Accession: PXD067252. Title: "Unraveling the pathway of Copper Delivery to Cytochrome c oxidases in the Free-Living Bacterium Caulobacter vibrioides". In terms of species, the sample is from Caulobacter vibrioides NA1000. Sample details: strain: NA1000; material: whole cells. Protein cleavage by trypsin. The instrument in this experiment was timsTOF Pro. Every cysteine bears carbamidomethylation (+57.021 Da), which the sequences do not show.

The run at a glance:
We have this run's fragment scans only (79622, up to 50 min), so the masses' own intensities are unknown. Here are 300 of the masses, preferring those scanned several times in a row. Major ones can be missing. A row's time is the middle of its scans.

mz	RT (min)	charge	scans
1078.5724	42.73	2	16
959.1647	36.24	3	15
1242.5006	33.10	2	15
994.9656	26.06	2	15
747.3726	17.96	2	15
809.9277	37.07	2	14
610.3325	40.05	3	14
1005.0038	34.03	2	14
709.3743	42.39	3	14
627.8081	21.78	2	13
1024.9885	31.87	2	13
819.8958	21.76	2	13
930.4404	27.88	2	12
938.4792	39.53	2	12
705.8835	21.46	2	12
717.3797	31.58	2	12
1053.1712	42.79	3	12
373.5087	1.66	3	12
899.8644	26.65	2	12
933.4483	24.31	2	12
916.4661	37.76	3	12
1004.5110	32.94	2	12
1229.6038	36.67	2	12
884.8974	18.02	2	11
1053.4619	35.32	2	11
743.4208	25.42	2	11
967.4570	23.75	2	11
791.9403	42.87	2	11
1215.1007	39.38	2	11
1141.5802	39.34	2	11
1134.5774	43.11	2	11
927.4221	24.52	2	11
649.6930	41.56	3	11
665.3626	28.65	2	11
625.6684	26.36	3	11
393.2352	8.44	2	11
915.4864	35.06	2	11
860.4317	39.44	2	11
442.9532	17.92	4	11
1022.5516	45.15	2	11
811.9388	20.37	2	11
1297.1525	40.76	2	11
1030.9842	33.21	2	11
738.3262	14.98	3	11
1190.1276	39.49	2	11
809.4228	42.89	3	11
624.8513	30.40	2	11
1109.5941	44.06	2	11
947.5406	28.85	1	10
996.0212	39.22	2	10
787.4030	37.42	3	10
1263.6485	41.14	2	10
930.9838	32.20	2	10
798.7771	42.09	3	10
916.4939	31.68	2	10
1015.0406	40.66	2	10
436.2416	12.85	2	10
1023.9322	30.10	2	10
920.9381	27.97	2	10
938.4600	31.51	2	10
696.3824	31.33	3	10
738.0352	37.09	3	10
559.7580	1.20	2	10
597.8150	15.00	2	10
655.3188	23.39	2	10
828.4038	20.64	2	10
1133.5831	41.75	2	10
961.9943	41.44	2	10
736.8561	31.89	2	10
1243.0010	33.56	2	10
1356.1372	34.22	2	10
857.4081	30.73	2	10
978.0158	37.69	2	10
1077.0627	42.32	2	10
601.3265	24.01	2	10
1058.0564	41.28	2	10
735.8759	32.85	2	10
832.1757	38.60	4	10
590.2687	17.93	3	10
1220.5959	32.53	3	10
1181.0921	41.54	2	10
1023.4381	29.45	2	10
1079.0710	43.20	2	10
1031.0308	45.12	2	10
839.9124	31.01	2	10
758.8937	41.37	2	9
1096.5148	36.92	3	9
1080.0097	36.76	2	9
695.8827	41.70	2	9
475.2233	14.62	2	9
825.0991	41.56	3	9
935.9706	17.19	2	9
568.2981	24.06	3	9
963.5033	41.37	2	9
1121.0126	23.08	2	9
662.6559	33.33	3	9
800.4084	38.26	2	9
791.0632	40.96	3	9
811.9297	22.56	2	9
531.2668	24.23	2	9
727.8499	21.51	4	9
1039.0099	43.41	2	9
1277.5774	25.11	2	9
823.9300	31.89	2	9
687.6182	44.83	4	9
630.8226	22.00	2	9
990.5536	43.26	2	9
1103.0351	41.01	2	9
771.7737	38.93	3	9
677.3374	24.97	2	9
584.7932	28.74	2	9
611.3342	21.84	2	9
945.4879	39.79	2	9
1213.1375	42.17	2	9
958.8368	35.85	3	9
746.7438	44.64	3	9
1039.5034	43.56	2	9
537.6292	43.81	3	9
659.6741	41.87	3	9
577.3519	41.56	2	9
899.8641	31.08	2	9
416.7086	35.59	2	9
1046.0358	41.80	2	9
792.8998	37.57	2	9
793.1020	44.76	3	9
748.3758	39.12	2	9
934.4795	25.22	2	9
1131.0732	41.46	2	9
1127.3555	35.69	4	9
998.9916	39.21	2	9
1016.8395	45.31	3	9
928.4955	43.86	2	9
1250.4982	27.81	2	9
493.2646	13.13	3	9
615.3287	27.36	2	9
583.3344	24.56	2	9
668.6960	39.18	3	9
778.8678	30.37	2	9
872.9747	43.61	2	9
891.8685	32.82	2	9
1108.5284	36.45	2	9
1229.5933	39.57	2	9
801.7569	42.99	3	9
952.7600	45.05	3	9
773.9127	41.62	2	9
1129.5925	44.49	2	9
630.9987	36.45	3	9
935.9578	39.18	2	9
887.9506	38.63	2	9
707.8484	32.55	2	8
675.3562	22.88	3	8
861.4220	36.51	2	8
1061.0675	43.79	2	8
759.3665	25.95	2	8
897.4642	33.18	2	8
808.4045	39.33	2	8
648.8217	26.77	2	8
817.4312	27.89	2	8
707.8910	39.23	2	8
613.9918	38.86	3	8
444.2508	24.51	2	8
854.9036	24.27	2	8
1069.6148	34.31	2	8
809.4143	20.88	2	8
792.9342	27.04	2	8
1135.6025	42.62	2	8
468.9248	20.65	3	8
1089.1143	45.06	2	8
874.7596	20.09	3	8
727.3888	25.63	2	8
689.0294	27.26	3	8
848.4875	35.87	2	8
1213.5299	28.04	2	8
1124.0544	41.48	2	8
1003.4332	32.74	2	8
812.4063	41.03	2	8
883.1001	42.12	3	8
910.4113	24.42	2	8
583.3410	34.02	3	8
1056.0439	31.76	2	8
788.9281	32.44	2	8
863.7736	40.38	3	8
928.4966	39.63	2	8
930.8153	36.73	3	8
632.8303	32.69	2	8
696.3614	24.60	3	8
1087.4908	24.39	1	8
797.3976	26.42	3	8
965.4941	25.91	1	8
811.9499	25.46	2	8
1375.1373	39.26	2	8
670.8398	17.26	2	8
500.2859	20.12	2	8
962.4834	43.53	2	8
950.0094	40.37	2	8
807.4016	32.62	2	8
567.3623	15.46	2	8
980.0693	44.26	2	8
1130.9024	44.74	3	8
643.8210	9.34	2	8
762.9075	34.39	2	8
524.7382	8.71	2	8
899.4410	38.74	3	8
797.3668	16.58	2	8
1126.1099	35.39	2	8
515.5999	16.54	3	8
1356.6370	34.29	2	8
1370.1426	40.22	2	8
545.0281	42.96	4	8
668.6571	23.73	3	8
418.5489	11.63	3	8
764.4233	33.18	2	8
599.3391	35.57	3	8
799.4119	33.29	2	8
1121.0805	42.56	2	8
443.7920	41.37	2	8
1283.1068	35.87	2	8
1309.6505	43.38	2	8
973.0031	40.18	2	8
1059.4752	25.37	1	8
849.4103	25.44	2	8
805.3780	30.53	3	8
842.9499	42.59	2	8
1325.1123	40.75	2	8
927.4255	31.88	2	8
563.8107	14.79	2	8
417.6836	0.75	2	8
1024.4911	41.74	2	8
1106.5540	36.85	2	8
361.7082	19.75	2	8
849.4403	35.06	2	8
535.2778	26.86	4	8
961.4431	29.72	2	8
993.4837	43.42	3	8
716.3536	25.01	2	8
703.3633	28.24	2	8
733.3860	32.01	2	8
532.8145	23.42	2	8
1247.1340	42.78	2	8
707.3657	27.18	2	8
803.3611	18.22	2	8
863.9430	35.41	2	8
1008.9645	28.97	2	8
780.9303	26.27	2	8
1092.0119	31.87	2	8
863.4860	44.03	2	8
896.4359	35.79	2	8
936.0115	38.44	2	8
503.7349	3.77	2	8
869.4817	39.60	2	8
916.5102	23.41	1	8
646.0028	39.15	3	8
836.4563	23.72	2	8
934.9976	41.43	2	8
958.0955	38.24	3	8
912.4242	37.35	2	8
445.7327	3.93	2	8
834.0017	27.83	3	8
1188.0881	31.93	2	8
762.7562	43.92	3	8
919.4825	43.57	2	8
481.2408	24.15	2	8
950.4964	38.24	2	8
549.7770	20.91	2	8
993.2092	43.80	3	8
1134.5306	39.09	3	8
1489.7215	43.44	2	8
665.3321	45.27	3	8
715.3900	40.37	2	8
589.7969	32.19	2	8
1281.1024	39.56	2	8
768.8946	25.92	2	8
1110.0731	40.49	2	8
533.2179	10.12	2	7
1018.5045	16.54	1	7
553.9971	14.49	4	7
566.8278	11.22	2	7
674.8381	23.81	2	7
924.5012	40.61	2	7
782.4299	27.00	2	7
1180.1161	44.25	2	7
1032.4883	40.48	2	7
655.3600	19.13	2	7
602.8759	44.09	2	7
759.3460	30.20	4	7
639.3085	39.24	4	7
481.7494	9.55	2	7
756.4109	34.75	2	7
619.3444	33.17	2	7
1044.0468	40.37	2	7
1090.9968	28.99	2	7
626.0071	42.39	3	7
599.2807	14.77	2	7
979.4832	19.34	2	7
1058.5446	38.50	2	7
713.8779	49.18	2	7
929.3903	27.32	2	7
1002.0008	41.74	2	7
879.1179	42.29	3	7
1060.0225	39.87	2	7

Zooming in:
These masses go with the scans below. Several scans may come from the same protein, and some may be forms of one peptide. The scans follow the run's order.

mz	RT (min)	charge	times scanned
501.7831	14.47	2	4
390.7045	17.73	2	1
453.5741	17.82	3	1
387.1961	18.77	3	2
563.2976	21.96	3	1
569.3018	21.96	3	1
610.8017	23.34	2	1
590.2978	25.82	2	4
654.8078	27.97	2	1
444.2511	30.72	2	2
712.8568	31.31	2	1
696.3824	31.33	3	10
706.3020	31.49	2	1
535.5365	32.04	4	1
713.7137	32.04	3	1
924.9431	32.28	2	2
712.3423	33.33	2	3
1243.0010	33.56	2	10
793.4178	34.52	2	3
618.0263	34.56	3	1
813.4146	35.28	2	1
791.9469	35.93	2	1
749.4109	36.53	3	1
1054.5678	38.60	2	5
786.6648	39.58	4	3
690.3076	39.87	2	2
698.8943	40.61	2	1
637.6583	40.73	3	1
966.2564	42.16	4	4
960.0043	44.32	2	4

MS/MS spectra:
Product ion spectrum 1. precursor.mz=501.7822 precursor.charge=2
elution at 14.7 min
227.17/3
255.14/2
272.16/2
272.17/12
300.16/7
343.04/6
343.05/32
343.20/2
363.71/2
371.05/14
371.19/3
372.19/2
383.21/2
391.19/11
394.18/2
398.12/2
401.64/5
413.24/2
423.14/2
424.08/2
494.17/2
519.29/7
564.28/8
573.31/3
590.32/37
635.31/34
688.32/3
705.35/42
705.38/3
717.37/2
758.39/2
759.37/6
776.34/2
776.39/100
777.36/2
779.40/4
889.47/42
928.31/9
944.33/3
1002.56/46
Annotation: y3 +TDR at 391.19 | y4 +K at 519.29 | y5 +A at 590.32 | y6 +D at 705.35 | y7 +A at 776.39 | y8 +L at 889.47 | b2 +IL at 227.17 | b4 +AD at 413.24 | y6-NH3 at 688.32 | precursor at 1002.56 | internal LADA at 371.19
Best candidate: ILADAKTDR
Estimated probability: 99%
From: Dihydrolipoyl dehydrogenase (CCNA_00346, A0A0H3C3C8)

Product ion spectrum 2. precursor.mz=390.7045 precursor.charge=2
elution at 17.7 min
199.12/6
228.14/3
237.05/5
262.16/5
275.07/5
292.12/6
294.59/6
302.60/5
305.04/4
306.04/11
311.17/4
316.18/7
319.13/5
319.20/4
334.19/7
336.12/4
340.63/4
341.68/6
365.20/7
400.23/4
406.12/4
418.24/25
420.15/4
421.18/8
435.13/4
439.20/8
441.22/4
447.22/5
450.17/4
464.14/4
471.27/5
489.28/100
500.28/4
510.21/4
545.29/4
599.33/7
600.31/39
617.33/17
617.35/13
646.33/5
Annotation: none made
Best candidate: not identified

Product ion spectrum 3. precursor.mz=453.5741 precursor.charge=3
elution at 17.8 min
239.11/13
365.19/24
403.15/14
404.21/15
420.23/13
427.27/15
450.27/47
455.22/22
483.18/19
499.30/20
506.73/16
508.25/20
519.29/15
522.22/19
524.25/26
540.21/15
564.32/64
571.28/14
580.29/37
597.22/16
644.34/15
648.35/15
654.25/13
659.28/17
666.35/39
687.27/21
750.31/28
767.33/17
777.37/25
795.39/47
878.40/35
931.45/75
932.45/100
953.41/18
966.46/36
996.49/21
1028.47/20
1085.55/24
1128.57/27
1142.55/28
Annotation: y4 at 450.27 | y6 +TD at 666.35 | y7 +E at 795.39 | y8 +H at 932.45 | y10++ +IN at 580.29 | y11++ +K at 644.34 | b4 at 427.27 | b5 +H at 564.32 | b8++ +ETD at 455.22 | b9 +G at 966.46 | y10-NH3 at 1142.55 | y10-H2O++ at 571.28 | internal INH at 365.19 | internal ETDG at 403.15 | internal HETD at 483.18
Best candidate: AKINHETDGFVK
Estimated probability: 99%
From: Dihydrolipoyl dehydrogenase (CCNA_00346, A0A0H3C3C8)

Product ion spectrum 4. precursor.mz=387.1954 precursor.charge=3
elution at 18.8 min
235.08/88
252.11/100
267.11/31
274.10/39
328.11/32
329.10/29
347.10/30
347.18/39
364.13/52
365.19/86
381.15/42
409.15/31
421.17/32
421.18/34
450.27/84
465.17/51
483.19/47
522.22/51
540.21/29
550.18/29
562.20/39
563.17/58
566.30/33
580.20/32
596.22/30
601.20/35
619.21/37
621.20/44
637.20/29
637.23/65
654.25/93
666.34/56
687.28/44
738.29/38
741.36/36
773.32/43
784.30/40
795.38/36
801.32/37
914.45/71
Against scan 3, the neutral mass is about 199.14 Da lighter. Recurring here: scan 3's y4, y6 and y7. Shifted by that mass: scan 3's b5 to 365.19 (b3 here).
Annotation: y4 at 450.27 | y6 +TD at 666.34 | y7 +E at 795.38 | b3 +INH at 365.19 | y8-H2O at 914.45 | b3-H2O at 347.18 | internal TDG at 274.10 | internal NHE at 381.15 | internal HETD at 483.19
Best candidate: INHETDGFVK
Estimated probability: 90%
From: Dihydrolipoyl dehydrogenase (CCNA_00346, A0A0H3C3C8)

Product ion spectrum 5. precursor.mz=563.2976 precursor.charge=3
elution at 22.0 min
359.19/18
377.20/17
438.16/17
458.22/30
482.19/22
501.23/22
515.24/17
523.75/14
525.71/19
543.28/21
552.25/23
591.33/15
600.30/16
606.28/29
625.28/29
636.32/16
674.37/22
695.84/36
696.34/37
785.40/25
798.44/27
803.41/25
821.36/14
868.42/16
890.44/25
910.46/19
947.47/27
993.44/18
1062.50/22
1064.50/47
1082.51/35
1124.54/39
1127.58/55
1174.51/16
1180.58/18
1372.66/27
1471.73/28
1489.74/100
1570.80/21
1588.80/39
Annotation: y3 +ETK at 377.20 | y5 +TL at 591.33 | y6 +T(-h2o) at 674.37 | y7 +E at 803.41 | y8 +S at 890.44 | y9 +G at 947.47 | y10 +D at 1062.50 | y13++ +KAE at 695.84 | y14 +V at 1489.74 | y15 +V at 1588.80 | b8 at 798.44 | y3-H2O at 359.19 | y7-H2O at 785.40 | y11-NH3 at 1174.51 | y13-H2O at 1372.66 | y14-H2O at 1471.73 | y15-H2O at 1570.80 | b12-H2O at 1180.58 | y13++ isotope at 696.34
Best candidate: VVVKAEDGSET(-h2o)TLETK
Estimated probability: 80%
Next best: VVVKAEDGSETT(-h2o)LETK (confidence 5%)
From: Dihydrolipoyl dehydrogenase (CCNA_00346, A0A0H3C3C8)

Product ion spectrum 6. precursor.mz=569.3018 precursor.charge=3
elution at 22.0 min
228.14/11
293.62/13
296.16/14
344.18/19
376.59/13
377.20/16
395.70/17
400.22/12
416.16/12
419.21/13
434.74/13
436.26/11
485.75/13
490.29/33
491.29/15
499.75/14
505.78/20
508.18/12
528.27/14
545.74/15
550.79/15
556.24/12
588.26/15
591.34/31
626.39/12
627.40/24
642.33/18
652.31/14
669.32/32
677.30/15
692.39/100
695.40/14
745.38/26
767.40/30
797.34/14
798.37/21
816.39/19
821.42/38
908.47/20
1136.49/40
Annotation: y3 +ETK at 377.20 | y4 +L at 490.29 | y5 +T at 591.34 | y6 +T at 692.39 | y7 +E at 821.42 | y8 +S at 908.47 | b6 at 626.39 | y14-H2O++ at 745.38 | internal TLE at 344.18
Best candidate: VVVKAEDGSETTLETK
Estimated probability: 90%
From: Dihydrolipoyl dehydrogenase (CCNA_00346, A0A0H3C3C8)

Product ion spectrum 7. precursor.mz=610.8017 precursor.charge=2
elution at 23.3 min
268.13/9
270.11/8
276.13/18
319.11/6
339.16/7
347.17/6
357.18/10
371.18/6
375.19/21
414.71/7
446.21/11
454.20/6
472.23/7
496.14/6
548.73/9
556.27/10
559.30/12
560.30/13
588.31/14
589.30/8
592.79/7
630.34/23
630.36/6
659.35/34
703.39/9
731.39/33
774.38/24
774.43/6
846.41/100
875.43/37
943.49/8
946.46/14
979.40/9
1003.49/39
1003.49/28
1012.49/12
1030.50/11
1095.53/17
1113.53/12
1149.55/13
Annotation: y4 at 375.19 | b4 at 446.21 | b5 +I at 559.30 | b6 +A at 630.34 | b7 +T at 731.39 | b8 +D at 846.41 | b9++ +P at 472.23 | b10 +S at 1030.50 | y4-H2O at 357.18 | b8-H2O++ at 414.71 | b10-H2O at 1012.49 | b11-H2O at 1113.53 | a7 at 703.39
Best candidate: RASMIATDPSTA
Estimated probability: 99%
From: Glutathione S-transferase (CCNA_00146, A0A0H3C3W1)
Apparently also in the isolation window: AFGATDAVEQGR, charge 2, m/z 611.30; its peaks: b3 at 276.13 | b4 at 347.17 | y6 at 659.35 | y9 at 946.46 | y10 at 1003.49

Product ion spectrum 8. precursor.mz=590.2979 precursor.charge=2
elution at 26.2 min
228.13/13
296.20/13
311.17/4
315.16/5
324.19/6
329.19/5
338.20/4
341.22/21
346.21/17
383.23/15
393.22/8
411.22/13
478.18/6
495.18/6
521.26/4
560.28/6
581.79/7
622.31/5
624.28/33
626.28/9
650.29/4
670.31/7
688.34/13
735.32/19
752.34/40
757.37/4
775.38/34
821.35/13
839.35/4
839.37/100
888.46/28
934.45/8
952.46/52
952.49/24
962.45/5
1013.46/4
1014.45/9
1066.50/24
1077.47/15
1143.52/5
Annotation: y3 +AQK at 346.21 | y5 +MM(ox) at 624.28 | y6 +Q at 752.34 | y7 +S at 839.37 | y8 +L at 952.46 | y9 +N at 1066.50 | b2 +LN at 228.13 | b3 +L at 341.22 | y3-NH3 at 329.19 | y5-CH4SO at 560.28 | y6-CH4SO at 688.34 | y6-NH3 at 735.32 | y7-CH4SO at 775.38 | y8-CH4SO at 888.46 | y8-H2O at 934.45 | b3-NH3 at 324.19 | b4-NH3 at 411.22 | precursor-NH3++ at 581.79 | internal QMM(ox)A at 478.18
Best candidate: LNLSQMM(ox)AQK
Estimated probability: 70%
Next best: LNLSQM(ox)MAQK (confidence 25%)
From: Dihydrolipoyl dehydrogenase (CCNA_00346, A0A0H3C3C8)

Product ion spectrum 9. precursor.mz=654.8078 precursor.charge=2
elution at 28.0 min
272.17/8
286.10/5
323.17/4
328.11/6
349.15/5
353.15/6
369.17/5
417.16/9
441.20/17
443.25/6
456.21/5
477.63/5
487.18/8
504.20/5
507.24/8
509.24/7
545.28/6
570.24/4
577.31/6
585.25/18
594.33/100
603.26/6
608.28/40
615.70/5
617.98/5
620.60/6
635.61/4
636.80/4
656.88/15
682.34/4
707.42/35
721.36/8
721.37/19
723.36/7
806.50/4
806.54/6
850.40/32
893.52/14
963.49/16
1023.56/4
Annotation: y5 at 507.24 | y6 +T at 608.28 | y7 +L at 721.37 | y8 +E at 850.40 | y9 +I at 963.49 | b3-H2O at 328.11 | b4-H2O at 441.20 | b5-H2O at 570.24
Best candidate: DETIELTGM(ox)AGR
Estimated probability: 90%
From: MAPEG family membrane protein (CCNA_01690, A0A0H3C807)

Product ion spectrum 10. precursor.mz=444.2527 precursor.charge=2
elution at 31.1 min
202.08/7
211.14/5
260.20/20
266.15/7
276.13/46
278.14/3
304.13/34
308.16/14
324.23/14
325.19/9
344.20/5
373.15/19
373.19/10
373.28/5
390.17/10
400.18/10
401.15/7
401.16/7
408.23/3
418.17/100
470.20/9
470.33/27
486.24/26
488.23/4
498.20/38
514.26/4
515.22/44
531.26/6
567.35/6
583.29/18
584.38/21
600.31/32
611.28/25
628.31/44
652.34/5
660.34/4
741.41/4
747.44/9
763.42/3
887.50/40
Annotation: y2 +LK at 260.20 | b6 at 628.31 | b7 +L at 741.41 | b6-NH3 at 611.28 | a3 at 344.20 | a6 at 600.31 | precursor at 887.50
Best candidate: (pyro)-QFLQGALK
Estimated probability: 35%
From: Prolyl 4-hydroxylase, alpha subunit (CCNA_02912, A0A0H3CBT9), if the peptide is right

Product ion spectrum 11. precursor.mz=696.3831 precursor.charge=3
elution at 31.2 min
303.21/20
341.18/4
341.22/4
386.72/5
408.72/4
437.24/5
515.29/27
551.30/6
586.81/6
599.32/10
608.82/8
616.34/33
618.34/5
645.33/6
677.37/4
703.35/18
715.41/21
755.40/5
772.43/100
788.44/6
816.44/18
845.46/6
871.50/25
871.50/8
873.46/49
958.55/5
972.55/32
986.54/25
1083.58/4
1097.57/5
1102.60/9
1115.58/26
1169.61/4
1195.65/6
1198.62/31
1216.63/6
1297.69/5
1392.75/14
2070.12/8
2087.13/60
Annotation: y2 +KR at 303.21 | y4 +PD at 515.29 | y5 +T at 616.34 | y6 +V at 715.41 | y7 +G at 772.43 | y7++ at 386.72 | y8 +V at 871.50 | y9 +T at 972.55 | y10++ +E at 551.30 | b6 at 703.35 | b7 +L at 816.44 | b7++ at 408.72 | b8 +G at 873.46 | b8++ at 437.24 | b9 +L at 986.54 | b10 +E at 1115.58 | b11 +T at 1216.63 | b11++ at 608.82 | y5-NH3 at 599.32 | y7-NH3 at 755.40 | y10-H2O at 1083.58 | b10-H2O at 1097.57 | b11-H2O at 1198.62 | b12-H2O at 1297.69 | a7 at 788.44 | a8 at 845.46 | a9 at 958.55 | precursor at 2087.13 | internal PDK at 341.18 | internal GLGL at 341.22
Best candidate: RPYTQGLGLETVGVTPDKR
Estimated probability: 99%
From: Dihydrolipoyl dehydrogenase (CCNA_00346, A0A0H3C3C8)

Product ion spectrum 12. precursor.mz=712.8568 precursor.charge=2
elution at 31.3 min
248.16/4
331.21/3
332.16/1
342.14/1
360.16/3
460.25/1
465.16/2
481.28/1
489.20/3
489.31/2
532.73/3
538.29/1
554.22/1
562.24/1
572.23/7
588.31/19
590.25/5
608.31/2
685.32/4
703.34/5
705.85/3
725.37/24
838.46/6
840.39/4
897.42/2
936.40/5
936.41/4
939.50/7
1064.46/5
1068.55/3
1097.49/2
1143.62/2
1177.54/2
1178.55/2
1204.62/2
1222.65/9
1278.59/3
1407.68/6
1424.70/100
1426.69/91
Annotation: y2 +TK at 248.16 | y4 +QI at 489.31 | y9++ at 538.29 | y10 +F at 1222.65 | b4 at 465.16 | b8 at 936.41 | b9 +Q at 1064.46 | b9++ at 532.73 | b10 +I at 1177.54 | b11 +T at 1278.59 | y10-H2O at 1204.62 | precursor at 1424.70 | b10 isotope at 1178.55
Best candidate: SDFDSLRDQITK
Estimated probability: 90%
From: Flagellin FljM (fljM, O52529) (or a close relative)

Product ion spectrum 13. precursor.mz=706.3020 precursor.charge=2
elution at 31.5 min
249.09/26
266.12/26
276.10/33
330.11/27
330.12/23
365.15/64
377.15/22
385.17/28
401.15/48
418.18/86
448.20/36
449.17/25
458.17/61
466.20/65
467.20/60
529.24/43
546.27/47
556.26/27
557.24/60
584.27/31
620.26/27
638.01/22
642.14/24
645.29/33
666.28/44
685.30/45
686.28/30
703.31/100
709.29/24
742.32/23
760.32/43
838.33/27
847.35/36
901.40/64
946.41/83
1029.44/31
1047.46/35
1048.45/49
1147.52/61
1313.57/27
Annotation: y3 +M(ox)QA at 365.15 | y4 +T at 466.20 | y6 +GW at 709.29 | y7 +E at 838.33 | b4 at 418.18 | b7 +GVE at 703.31 | b8 +G at 760.32 | b9 +W at 946.41 | b10 +T at 1047.46 | y4-NH3 at 449.17 | b4-NH3 at 401.15 | b5-NH3 at 458.17 | b6-H2O at 556.26 | b6-NH3 at 557.24 | b7-H2O at 685.30 | b7-NH3 at 686.28 | b8-H2O at 742.32 | b10-H2O at 1029.44 | internal M(ox)Q at 276.10 | internal TM(ox)Q at 377.15
Best candidate: QAAM(ox)GVEGWTM(ox)QA
Estimated probability: 99%
From: Dihydrolipoyl dehydrogenase (CCNA_00346, A0A0H3C3C8)

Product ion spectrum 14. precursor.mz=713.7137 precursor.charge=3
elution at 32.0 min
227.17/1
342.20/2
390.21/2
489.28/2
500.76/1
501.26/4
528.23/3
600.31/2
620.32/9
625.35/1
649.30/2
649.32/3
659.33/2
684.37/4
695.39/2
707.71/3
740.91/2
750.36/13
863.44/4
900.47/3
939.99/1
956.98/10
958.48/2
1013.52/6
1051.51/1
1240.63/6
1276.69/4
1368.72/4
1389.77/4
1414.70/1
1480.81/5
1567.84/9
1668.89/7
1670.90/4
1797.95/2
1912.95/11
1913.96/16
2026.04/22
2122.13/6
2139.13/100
Annotation: y4 at 390.21 | y5 +V at 489.28 | y6 +C at 649.30 | y7 +T at 750.36 | y8 +L at 863.44 | y9++ +H at 500.76 | y12++ +PAA at 620.32 | y13++ +K at 684.37 | y14 +L at 1480.81 | y14++ at 740.91 | y15 +S at 1567.84 | y16 +T at 1668.89 | y18 +DE at 1912.95 | y18++ at 956.98 | y19 +L at 2026.04 | y19++ at 1013.52 | b2 +IL at 227.17 | b3 +D at 342.20 | b6 +ETS at 659.33 | b12 at 1276.69 | b13 +L at 1389.77 | b13++ at 695.39 | precursor-H2O+++ at 707.71 | precursor at 2139.13 | y18 isotope at 1913.96
Best candidate: ILDETSLKPAAHLTCVGASR
Estimated probability: 99%
From: Methylenetetrahydrofolate reductase (CCNA_02224, A0A0H3C9A8)

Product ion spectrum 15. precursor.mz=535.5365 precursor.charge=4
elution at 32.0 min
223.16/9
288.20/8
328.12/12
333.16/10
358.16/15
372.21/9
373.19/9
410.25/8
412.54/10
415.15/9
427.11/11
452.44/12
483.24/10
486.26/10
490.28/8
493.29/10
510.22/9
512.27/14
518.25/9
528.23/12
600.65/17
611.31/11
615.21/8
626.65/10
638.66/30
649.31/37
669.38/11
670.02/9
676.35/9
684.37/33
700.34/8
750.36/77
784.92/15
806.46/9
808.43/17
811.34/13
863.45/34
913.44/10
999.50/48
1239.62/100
Same neutral mass as scan 14, in a different charge state and at about the same time. The peaks in common include scan 14's y6, y7, y8 and y13++.
Annotation: y6 at 649.31 | y7 +T at 750.36 | y8 +L at 863.45 | y12 at 1239.62 | y13++ +K at 684.37 | y4-NH3 at 373.19 | y12-H2O++ at 611.31 | b9-H2O++ at 490.28 | internal LDE at 358.16
Best candidate: ILDETSLKPAAHLTCVGASR
Estimated probability: 90%
From: Methylenetetrahydrofolate reductase (CCNA_02224, A0A0H3C9A8)

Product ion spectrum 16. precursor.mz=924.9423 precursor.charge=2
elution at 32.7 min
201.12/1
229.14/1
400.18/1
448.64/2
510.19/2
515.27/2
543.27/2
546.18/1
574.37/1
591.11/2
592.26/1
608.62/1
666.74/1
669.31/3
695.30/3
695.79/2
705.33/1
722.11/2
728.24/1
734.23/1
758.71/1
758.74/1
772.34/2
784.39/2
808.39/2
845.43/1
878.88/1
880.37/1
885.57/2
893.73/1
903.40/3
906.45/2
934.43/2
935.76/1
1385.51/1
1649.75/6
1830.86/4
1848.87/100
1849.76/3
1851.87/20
Annotation: y8 at 934.43 | y15 at 1649.75 | b8 at 784.39 | precursor at 1848.87
Best candidate: KAPVMEGAMSFANPQDR
Estimated probability: 60%
From: Carboxymethylenebutenolidase (CCNA_02443, A0A0H3C9S8), if the peptide is right

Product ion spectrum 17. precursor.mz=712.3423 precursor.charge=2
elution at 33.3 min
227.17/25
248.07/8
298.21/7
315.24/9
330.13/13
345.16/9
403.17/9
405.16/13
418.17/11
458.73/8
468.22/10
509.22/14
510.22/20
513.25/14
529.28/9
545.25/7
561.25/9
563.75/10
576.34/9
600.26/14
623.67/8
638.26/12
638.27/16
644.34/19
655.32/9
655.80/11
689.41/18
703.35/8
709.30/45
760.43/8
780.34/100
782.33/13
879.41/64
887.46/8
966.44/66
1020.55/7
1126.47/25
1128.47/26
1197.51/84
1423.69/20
Annotation: y4 at 509.22 | y6 +AE at 709.30 | y7 +A at 780.34 | y8 +V at 879.41 | y9 +S at 966.44 | y10 +C at 1126.47 | y10++ at 563.75 | y11 +A at 1197.51 | y12++ +I at 655.80 | b2 +LI at 227.17 | b3 +A at 298.21 | b6 +CSV at 644.34 | internal IAC at 345.16 | internal AAEM at 403.17 | internal ACSV at 418.17
Best candidate: LIACSVAAEMCAK
Estimated probability: 99%
From: Methylenetetrahydrofolate reductase (CCNA_02224, A0A0H3C9A8)

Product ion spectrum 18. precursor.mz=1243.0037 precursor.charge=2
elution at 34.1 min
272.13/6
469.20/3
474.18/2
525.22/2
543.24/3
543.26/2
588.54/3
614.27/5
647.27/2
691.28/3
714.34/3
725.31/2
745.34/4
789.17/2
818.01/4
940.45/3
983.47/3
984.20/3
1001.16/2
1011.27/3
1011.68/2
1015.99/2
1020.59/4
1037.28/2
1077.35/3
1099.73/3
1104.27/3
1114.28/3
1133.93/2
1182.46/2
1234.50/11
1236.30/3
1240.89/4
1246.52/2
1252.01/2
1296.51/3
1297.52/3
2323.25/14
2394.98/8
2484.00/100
Annotation: none made
Best candidate: no reliable match

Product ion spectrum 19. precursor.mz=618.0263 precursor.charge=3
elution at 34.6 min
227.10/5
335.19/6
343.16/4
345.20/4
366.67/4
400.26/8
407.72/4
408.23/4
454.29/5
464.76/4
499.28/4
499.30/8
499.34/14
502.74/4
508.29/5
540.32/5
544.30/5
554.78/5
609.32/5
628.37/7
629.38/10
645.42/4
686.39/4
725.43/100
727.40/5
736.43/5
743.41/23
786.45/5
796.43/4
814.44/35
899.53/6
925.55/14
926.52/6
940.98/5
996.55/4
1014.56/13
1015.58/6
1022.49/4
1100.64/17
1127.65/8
Annotation: y3 +PKR at 400.26 | y4 +V at 499.34 | y5 +E at 628.37 | y6 +P at 725.43 | y8 +SL at 925.55 | b6 at 686.39 | b7 +G at 743.41 | b8 +A at 814.44 | b8++ at 407.72 | b10 +LS at 1014.56 | b11 +L at 1127.65 | b8-H2O at 796.43 | b10-H2O at 996.55 | a8 at 786.45 | internal PE at 227.10 | b8++ isotope at 408.23
Best candidate: RIIDSTGALSLPEVPKR
Estimated probability: 99%
From: Dihydrolipoyl dehydrogenase (CCNA_00346, A0A0H3C3C8)

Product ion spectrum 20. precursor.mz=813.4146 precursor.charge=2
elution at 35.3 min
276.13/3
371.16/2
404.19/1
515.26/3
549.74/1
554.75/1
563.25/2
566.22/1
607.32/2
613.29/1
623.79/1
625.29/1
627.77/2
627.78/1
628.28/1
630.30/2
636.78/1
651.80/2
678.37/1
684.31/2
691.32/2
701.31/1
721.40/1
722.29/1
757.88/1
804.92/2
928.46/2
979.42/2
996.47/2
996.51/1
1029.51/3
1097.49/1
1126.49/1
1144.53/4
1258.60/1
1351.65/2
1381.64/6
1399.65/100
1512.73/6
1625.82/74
Annotation: y5 at 607.32 | y6 +A at 678.37 | y8 +E(na)V at 928.46 | y9 +T at 1029.51 | y9++ at 515.26 | y10 +D at 1144.53 | y12++ +GT at 651.80 | y13 +P at 1399.65 | y14 +L at 1512.73 | b13 at 1351.65 | y13-H2O at 1381.64 | y13-H2O++ at 691.32 | precursor-NH3++ at 804.92 | precursor at 1625.82 | internal FQ at 276.13 | internal PGTD at 371.16 | internal ANAF at 404.19
Best candidate: ILPGTDTEVANAFQK plus a sodium ion in place of a proton (+21.982 Da), site not determined
Estimated probability: 90%
From: Dihydrolipoyl dehydrogenase (CCNA_00346, A0A0H3C3C8)

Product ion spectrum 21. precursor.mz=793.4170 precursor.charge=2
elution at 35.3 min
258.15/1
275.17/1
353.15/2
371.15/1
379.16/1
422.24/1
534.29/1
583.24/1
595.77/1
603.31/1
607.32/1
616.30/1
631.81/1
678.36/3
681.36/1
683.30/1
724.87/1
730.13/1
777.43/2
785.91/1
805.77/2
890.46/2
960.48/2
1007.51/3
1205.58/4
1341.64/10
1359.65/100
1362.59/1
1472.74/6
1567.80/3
Against scan 20, the neutral mass is about 40.00 Da lighter. The peaks in common include scan 20's y5 and y6. Moved by the same mass, divided by the ion's charge: scan 20's y12++ to 631.81, y13 to 1359.65, y14 to 1472.74.
Annotation: y2 +QK at 275.17 | y3 +F at 422.24 | y5 +NA at 607.32 | y6 +A at 678.36 | y7 +V at 777.43 | y9 +TE at 1007.51 | y11 +T(-h2o)D at 1205.58 | y12++ +G at 631.81 | y13 +P at 1359.65 | y14 +L at 1472.74 | y2-NH3 at 258.15 | y13-H2O at 1341.64 | b9-H2O at 890.46 | internal PGT(-h2o)D at 353.15
Best candidate: ILPGT(-h2o)DTEVANAFQK
Estimated probability: 55%
Next best: ILPGTD(-h2o)TEVANAFQK (confidence 30%)
From: Dihydrolipoyl dehydrogenase (CCNA_00346, A0A0H3C3C8)

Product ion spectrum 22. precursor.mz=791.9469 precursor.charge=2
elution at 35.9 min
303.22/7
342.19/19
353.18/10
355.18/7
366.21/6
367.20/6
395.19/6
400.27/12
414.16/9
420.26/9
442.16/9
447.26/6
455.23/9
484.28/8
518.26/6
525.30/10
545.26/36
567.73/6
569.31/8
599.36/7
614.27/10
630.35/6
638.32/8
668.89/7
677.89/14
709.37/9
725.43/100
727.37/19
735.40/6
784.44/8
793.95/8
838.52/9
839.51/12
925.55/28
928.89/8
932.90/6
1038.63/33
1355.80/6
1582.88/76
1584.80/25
Compared with scan 19, the neutral mass is about 269.18 Da lighter. Recurring here: scan 19's y3, y6 and y8. Moved by the same mass: scan 19's b8 to 545.26 (b6 here).
Annotation: y2 +KR at 303.22 | y3 +P at 400.27 | y6 +PEV at 725.43 | y7 +L at 838.52 | y8 +S at 925.55 | y9 +L at 1038.63 | y13++ at 677.89 | y14++ +D at 735.40 | b6 at 545.26 | y13-H2O++ at 668.89 | b8-H2O at 727.37 | precursor at 1582.88
Best candidate: IDSTGALSLPEVPKR
Estimated probability: 99%
From: Dihydrolipoyl dehydrogenase (CCNA_00346, A0A0H3C3C8)

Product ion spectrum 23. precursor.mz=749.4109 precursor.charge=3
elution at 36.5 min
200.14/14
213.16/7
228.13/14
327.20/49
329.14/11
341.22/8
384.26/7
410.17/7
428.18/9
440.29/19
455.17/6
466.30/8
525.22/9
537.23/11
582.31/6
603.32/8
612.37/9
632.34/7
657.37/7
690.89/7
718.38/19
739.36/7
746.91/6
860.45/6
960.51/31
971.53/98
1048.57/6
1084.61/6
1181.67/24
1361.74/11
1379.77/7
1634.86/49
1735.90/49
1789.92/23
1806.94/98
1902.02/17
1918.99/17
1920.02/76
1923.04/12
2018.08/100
Annotation: y6 at 718.38 | y9 +PGV at 971.53 | y10 +L at 1084.61 | y11 +P at 1181.67 | y13 +PT at 1379.77 | y16 +GS(-h2o)E at 1634.86 | y17 +T at 1735.90 | y18 +A at 1806.94 | y19 +I at 1920.02 | y19++ at 960.51 | b2 +NI at 228.13 | b3 +V at 327.20 | b4 +I at 440.29 | b6 +AT at 612.37 | y13-H2O at 1361.74 | y18-NH3 at 1789.92 | y19-H2O at 1902.02 | a2 at 200.14 | internal IV at 213.16 | internal VDN at 329.14
Best candidate: NIVIATGS(-h2o)EPTPLPGVSVDNKR
Estimated probability: 20%
Next best: NIVIATGSE(-h2o)PTPLPGVSVDNKR (confidence 10%); NIVIATGSEPT(-h2o)PLPGVSVDNKR (confidence 5%)
From: Dihydrolipoyl dehydrogenase (CCNA_00346, A0A0H3C3C8), if the peptide is right

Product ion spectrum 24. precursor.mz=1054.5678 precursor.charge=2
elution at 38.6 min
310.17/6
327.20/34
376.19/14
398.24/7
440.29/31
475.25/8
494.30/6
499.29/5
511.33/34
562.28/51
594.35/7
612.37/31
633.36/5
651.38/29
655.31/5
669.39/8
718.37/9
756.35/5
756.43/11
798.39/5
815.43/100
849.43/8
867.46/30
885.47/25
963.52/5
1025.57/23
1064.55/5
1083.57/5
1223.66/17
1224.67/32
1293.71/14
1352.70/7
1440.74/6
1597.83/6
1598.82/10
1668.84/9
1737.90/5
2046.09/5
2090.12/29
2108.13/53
Annotation: y3 +DNK at 376.19 | y4 +V at 475.25 | y5 +S at 562.28 | y7 +GV at 718.37 | y8 +P at 815.43 | y10 +PL at 1025.57 | y12 +PT at 1223.66 | y13 +E at 1352.70 | y17 at 1668.84 | b3 +NIV at 327.20 | b4 +I at 440.29 | b5 +A at 511.33 | b6 +T at 612.37 | b7 +G at 669.39 | b8 +S at 756.43 | b9 +E at 885.47 | b11 +PT at 1083.57 | b13 +PL at 1293.71 | y8-NH3 at 798.39 | b3-NH3 at 310.17 | b5-NH3 at 494.30 | b7-H2O at 651.38 | b9-H2O at 867.46 | precursor at 2108.13
Best candidate: NIVIATGSEPTPLPGVSVDNK
Estimated probability: 99%
From: Dihydrolipoyl dehydrogenase (CCNA_00346, A0A0H3C3C8)

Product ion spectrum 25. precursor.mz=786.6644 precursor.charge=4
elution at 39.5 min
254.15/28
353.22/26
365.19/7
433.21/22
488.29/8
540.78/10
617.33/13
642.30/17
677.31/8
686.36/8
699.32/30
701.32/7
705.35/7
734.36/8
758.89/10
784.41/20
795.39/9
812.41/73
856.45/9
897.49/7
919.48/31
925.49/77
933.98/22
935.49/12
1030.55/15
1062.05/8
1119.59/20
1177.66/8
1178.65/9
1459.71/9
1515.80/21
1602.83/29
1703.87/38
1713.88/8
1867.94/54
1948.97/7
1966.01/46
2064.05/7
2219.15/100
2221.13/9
Annotation: y6 at 734.36 | y8 +GK at 919.48 | y10 +TV at 1119.59 | y14 at 1515.80 | y15 +S at 1602.83 | y16 +T at 1703.87 | y17++ +Y at 933.98 | y18 +V at 1966.01 | y21 +PGV at 2219.15 | b4 at 365.19 | b6 +NY at 642.30 | b7 +G at 699.32 | b8 +I at 812.41 | b9 +I at 925.49 | b12 +PGV at 1178.65 | y18-NH3 at 1948.97 | b8-NH3 at 795.39 | a8 at 784.41 | a9 at 897.49 | internal PGV at 254.15 | internal PGVV at 353.22 | internal PGVVYT at 617.33
Best candidate: AGHVNYGIIPGVVYTSPEVATVGKTEDELK
Estimated probability: 90%
From: Dihydrolipoyl dehydrogenase (CCNA_00346, A0A0H3C3C8)

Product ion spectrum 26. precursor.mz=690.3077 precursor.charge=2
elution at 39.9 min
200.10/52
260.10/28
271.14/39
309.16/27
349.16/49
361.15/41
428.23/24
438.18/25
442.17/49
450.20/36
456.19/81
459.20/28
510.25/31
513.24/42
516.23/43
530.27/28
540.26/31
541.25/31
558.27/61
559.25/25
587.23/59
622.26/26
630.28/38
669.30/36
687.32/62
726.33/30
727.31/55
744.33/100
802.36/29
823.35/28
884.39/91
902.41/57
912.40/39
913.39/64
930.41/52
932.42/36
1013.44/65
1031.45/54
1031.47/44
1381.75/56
Annotation: y3 +MQA at 349.16 | y4 +T at 450.20 | b2 +QA at 200.10 | b3 +A at 271.14 | b5 +MG at 459.20 | b6 +V at 558.27 | b7 +E at 687.32 | b8 +G at 744.33 | b9 +W at 930.41 | b10 +T at 1031.47 | b5-NH3 at 442.17 | b6-H2O at 540.26 | b6-NH3 at 541.25 | b7-H2O at 669.30 | b8-H2O at 726.33 | b8-NH3 at 727.31 | b9-H2O at 912.40 | b9-NH3 at 913.39 | b10-H2O at 1013.44 | a6 at 530.27 | internal TMQ at 361.15
Best candidate: QAAMGVEGWTMQA
Estimated probability: 99%
From: Dihydrolipoyl dehydrogenase (CCNA_00346, A0A0H3C3C8)

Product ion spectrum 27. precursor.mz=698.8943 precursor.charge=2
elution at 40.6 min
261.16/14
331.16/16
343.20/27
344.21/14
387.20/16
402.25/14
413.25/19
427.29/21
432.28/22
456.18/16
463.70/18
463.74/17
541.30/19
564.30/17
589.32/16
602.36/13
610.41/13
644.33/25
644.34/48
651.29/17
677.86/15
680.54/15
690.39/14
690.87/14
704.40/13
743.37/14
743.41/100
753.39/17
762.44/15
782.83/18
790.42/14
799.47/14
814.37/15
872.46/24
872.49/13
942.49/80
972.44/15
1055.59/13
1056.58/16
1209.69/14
Annotation: y3 +PDR at 387.20 | y6 +GVT at 644.34 | y7 +V at 743.41 | y10 +LAQ at 1055.59
Best candidate: LDLLAQVGVTPDR
Estimated probability: 90%
From: dTTP/UTP pyrophosphatase (CC_2342, Q9A5V5)

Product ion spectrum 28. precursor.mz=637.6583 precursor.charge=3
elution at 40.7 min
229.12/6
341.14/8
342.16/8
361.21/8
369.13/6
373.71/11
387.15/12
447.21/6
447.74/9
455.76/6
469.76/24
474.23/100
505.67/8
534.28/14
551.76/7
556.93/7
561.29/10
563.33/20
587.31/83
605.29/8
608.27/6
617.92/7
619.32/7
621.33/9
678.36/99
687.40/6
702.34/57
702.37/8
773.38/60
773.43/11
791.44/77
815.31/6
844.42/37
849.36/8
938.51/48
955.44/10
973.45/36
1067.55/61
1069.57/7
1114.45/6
Annotation: y4 at 474.23 | y5 +L at 587.31 | y6 +D at 702.34 | y7 +A at 773.38 | y8 +A at 844.42 | y9 +E at 973.45 | b6 at 563.33 | b7 +D at 678.36 | b8 +L at 791.44 | b9 +F at 938.51 | b9++ at 469.76 | b10 +E at 1067.55 | b10++ at 534.28 | y9-H2O at 955.44 | y10-H2O++ at 551.76 | b8-H2O at 773.43 | internal LD at 229.12
Best candidate: AVHAALDLFEAADLPSDR
Estimated probability: 99%
From: Glutathione S-transferase (CCNA_00146, A0A0H3C3W1)

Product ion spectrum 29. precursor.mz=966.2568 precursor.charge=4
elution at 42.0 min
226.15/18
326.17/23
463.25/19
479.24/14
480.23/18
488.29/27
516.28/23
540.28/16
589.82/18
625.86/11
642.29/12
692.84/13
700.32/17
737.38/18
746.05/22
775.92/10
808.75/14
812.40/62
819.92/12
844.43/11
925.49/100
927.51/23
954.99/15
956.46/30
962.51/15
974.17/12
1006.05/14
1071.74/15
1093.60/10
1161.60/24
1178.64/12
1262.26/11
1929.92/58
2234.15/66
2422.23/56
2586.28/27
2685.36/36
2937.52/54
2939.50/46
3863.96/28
Compared with scan 25, the neutral mass is about 718.37 Da heavier. Recurring here: that scan's b6, b8, b9 and b12. Moved by the same mass: scan 25's y14 to 2234.15 (y21 here), y16 to 2422.23 (y23 here), y21 to 2937.52 (y28 here).
Annotation: y7 at 737.38 | y18++ at 954.99 | y21 +PEV at 2234.15 | y23 +TS at 2422.23 | y28 at 2937.52 | b5 at 479.24 | b6 +Y at 642.29 | b8 +GI at 812.40 | b9 +I at 925.49 | b9++ at 463.25 | b11++ +PG at 540.28 | b12 +V at 1178.64 | b12++ at 589.82 | b12-NH3 at 1161.60 | internal PEV at 326.17 | internal PGVVY at 516.28
Best candidate: AGHVNYGIIPGVVYTSPEVATVGKTEDELKAEGVAYK
Estimated probability: 90%
From: Dihydrolipoyl dehydrogenase (CCNA_00346, A0A0H3C3C8)

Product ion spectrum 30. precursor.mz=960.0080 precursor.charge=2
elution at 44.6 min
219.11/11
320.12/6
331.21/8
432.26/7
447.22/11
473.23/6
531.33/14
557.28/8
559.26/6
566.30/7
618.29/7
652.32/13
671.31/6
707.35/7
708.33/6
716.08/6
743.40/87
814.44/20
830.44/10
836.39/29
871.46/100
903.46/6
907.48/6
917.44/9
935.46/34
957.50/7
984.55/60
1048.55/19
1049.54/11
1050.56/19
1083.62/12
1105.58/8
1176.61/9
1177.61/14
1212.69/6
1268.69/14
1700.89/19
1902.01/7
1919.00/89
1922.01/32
Annotation: y3 +GVR at 331.21 | y4 +T at 432.26 | y5 +V at 531.33 | y7 +PD at 743.40 | y8 +A at 814.44 | y9 +G at 871.46 | y10 +I at 984.55 | y11 +V at 1083.62 | y13 +GQ at 1268.69 | y17 at 1700.89 | b2 +AF at 219.11 | b4 +LD at 447.22 | b7 +FGG at 708.33 | b8 +Q at 836.39 | b9 +V at 935.46 | b10 +I at 1048.55 | b11 +G at 1105.58 | b12 +A at 1176.61 | b9-H2O at 917.44 | precursor at 1919.00 | internal DFG at 320.12
Best candidate: AFLDFGGQVIGAPDVTGVR
Estimated probability: 99%
From: Prolyl 4-hydroxylase, alpha subunit (CCNA_02912, A0A0H3CBT9)

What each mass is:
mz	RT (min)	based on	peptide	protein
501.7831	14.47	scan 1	ILADAKTDR	Dihydrolipoyl dehydrogenase (A0A0H3C3C8)
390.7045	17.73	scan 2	unknown	-
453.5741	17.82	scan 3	AKINHETDGFVK	Dihydrolipoyl dehydrogenase (A0A0H3C3C8)
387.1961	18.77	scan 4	INHETDGFVK	Dihydrolipoyl dehydrogenase (A0A0H3C3C8)
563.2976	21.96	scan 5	VVVKAEDGSET(-h2o)TLETK (site uncertain)	Dihydrolipoyl dehydrogenase (A0A0H3C3C8)
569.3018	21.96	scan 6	VVVKAEDGSETTLETK	Dihydrolipoyl dehydrogenase (A0A0H3C3C8)
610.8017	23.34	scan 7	RASMIATDPSTA	Glutathione S-transferase (A0A0H3C3W1)
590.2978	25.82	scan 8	LNLSQMM(ox)AQK (site uncertain)	Dihydrolipoyl dehydrogenase (A0A0H3C3C8)
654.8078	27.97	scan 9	DETIELTGM(ox)AGR	MAPEG family membrane protein (A0A0H3C807)
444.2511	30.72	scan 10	(pyro)-QFLQGALK (only a guess)	Prolyl 4-hydroxylase, alpha subunit (A0A0H3CBT9), if the peptide is right
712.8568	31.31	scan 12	SDFDSLRDQITK	fljM (or a close relative)
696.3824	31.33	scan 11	RPYTQGLGLETVGVTPDKR	Dihydrolipoyl dehydrogenase (A0A0H3C3C8)
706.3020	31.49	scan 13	QAAM(ox)GVEGWTM(ox)QA	Dihydrolipoyl dehydrogenase (A0A0H3C3C8)
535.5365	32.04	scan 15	ILDETSLKPAAHLTCVGASR	Methylenetetrahydrofolate reductase (A0A0H3C9A8)
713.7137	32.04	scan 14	ILDETSLKPAAHLTCVGASR	Methylenetetrahydrofolate reductase (A0A0H3C9A8)
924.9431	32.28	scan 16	KAPVMEGAMSFANPQDR (uncertain)	Carboxymethylenebutenolidase (A0A0H3C9S8), if the peptide is right
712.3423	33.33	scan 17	LIACSVAAEMCAK	Methylenetetrahydrofolate reductase (A0A0H3C9A8)
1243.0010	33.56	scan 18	unknown	-
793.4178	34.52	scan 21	ILPGT(-h2o)DTEVANAFQK (site uncertain)	Dihydrolipoyl dehydrogenase (A0A0H3C3C8)
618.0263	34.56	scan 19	RIIDSTGALSLPEVPKR	Dihydrolipoyl dehydrogenase (A0A0H3C3C8)
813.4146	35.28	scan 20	ILPGTDTEVANAFQK, carrying a sodium ion in place of a proton (+21.982 Da) at an undetermined site	Dihydrolipoyl dehydrogenase (A0A0H3C3C8)
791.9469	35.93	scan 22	IDSTGALSLPEVPKR	Dihydrolipoyl dehydrogenase (A0A0H3C3C8)
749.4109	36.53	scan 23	NIVIATGS(-h2o)EPTPLPGVSVDNKR (only a guess)	Dihydrolipoyl dehydrogenase (A0A0H3C3C8), if the peptide is right
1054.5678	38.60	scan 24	NIVIATGSEPTPLPGVSVDNK	Dihydrolipoyl dehydrogenase (A0A0H3C3C8)
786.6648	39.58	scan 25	AGHVNYGIIPGVVYTSPEVATVGKTEDELK	Dihydrolipoyl dehydrogenase (A0A0H3C3C8)
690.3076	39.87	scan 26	QAAMGVEGWTMQA	Dihydrolipoyl dehydrogenase (A0A0H3C3C8)
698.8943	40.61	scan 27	LDLLAQVGVTPDR	CC_2342
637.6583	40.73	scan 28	AVHAALDLFEAADLPSDR	Glutathione S-transferase (A0A0H3C3W1)
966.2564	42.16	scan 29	AGHVNYGIIPGVVYTSPEVATVGKTEDELKAEGVAYK	Dihydrolipoyl dehydrogenase (A0A0H3C3C8)
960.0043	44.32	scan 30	AFLDFGGQVIGAPDVTGVR	Prolyl 4-hydroxylase, alpha subunit (A0A0H3CBT9)

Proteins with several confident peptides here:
- Scans 1, 3, 4, 5, 6, 8, 11, 13, 19, 20, 21, 22, 24, 25, 26 and 29: 13 peptides of Dihydrolipoyl dehydrogenase (CCNA_00346, A0A0H3C3C8). These scans cover residues 79-88, 123-176, 209-223, 275-293, 339-375, 387-407 and 454-466 of its 466 residues. Scan 23 may belong here too.
- Scans 7 and 28: 2 peptides of Glutathione S-transferase (CCNA_00146, A0A0H3C3W1). These scans cover residues 129-146 and 186-197 of its 197 residues.
- Scans 14, 15 and 17: 2 peptides of Methylenetetrahydrofolate reductase (CCNA_02224, A0A0H3C9A8). These scans cover residues 77-96 and 261-273 of its 314 residues.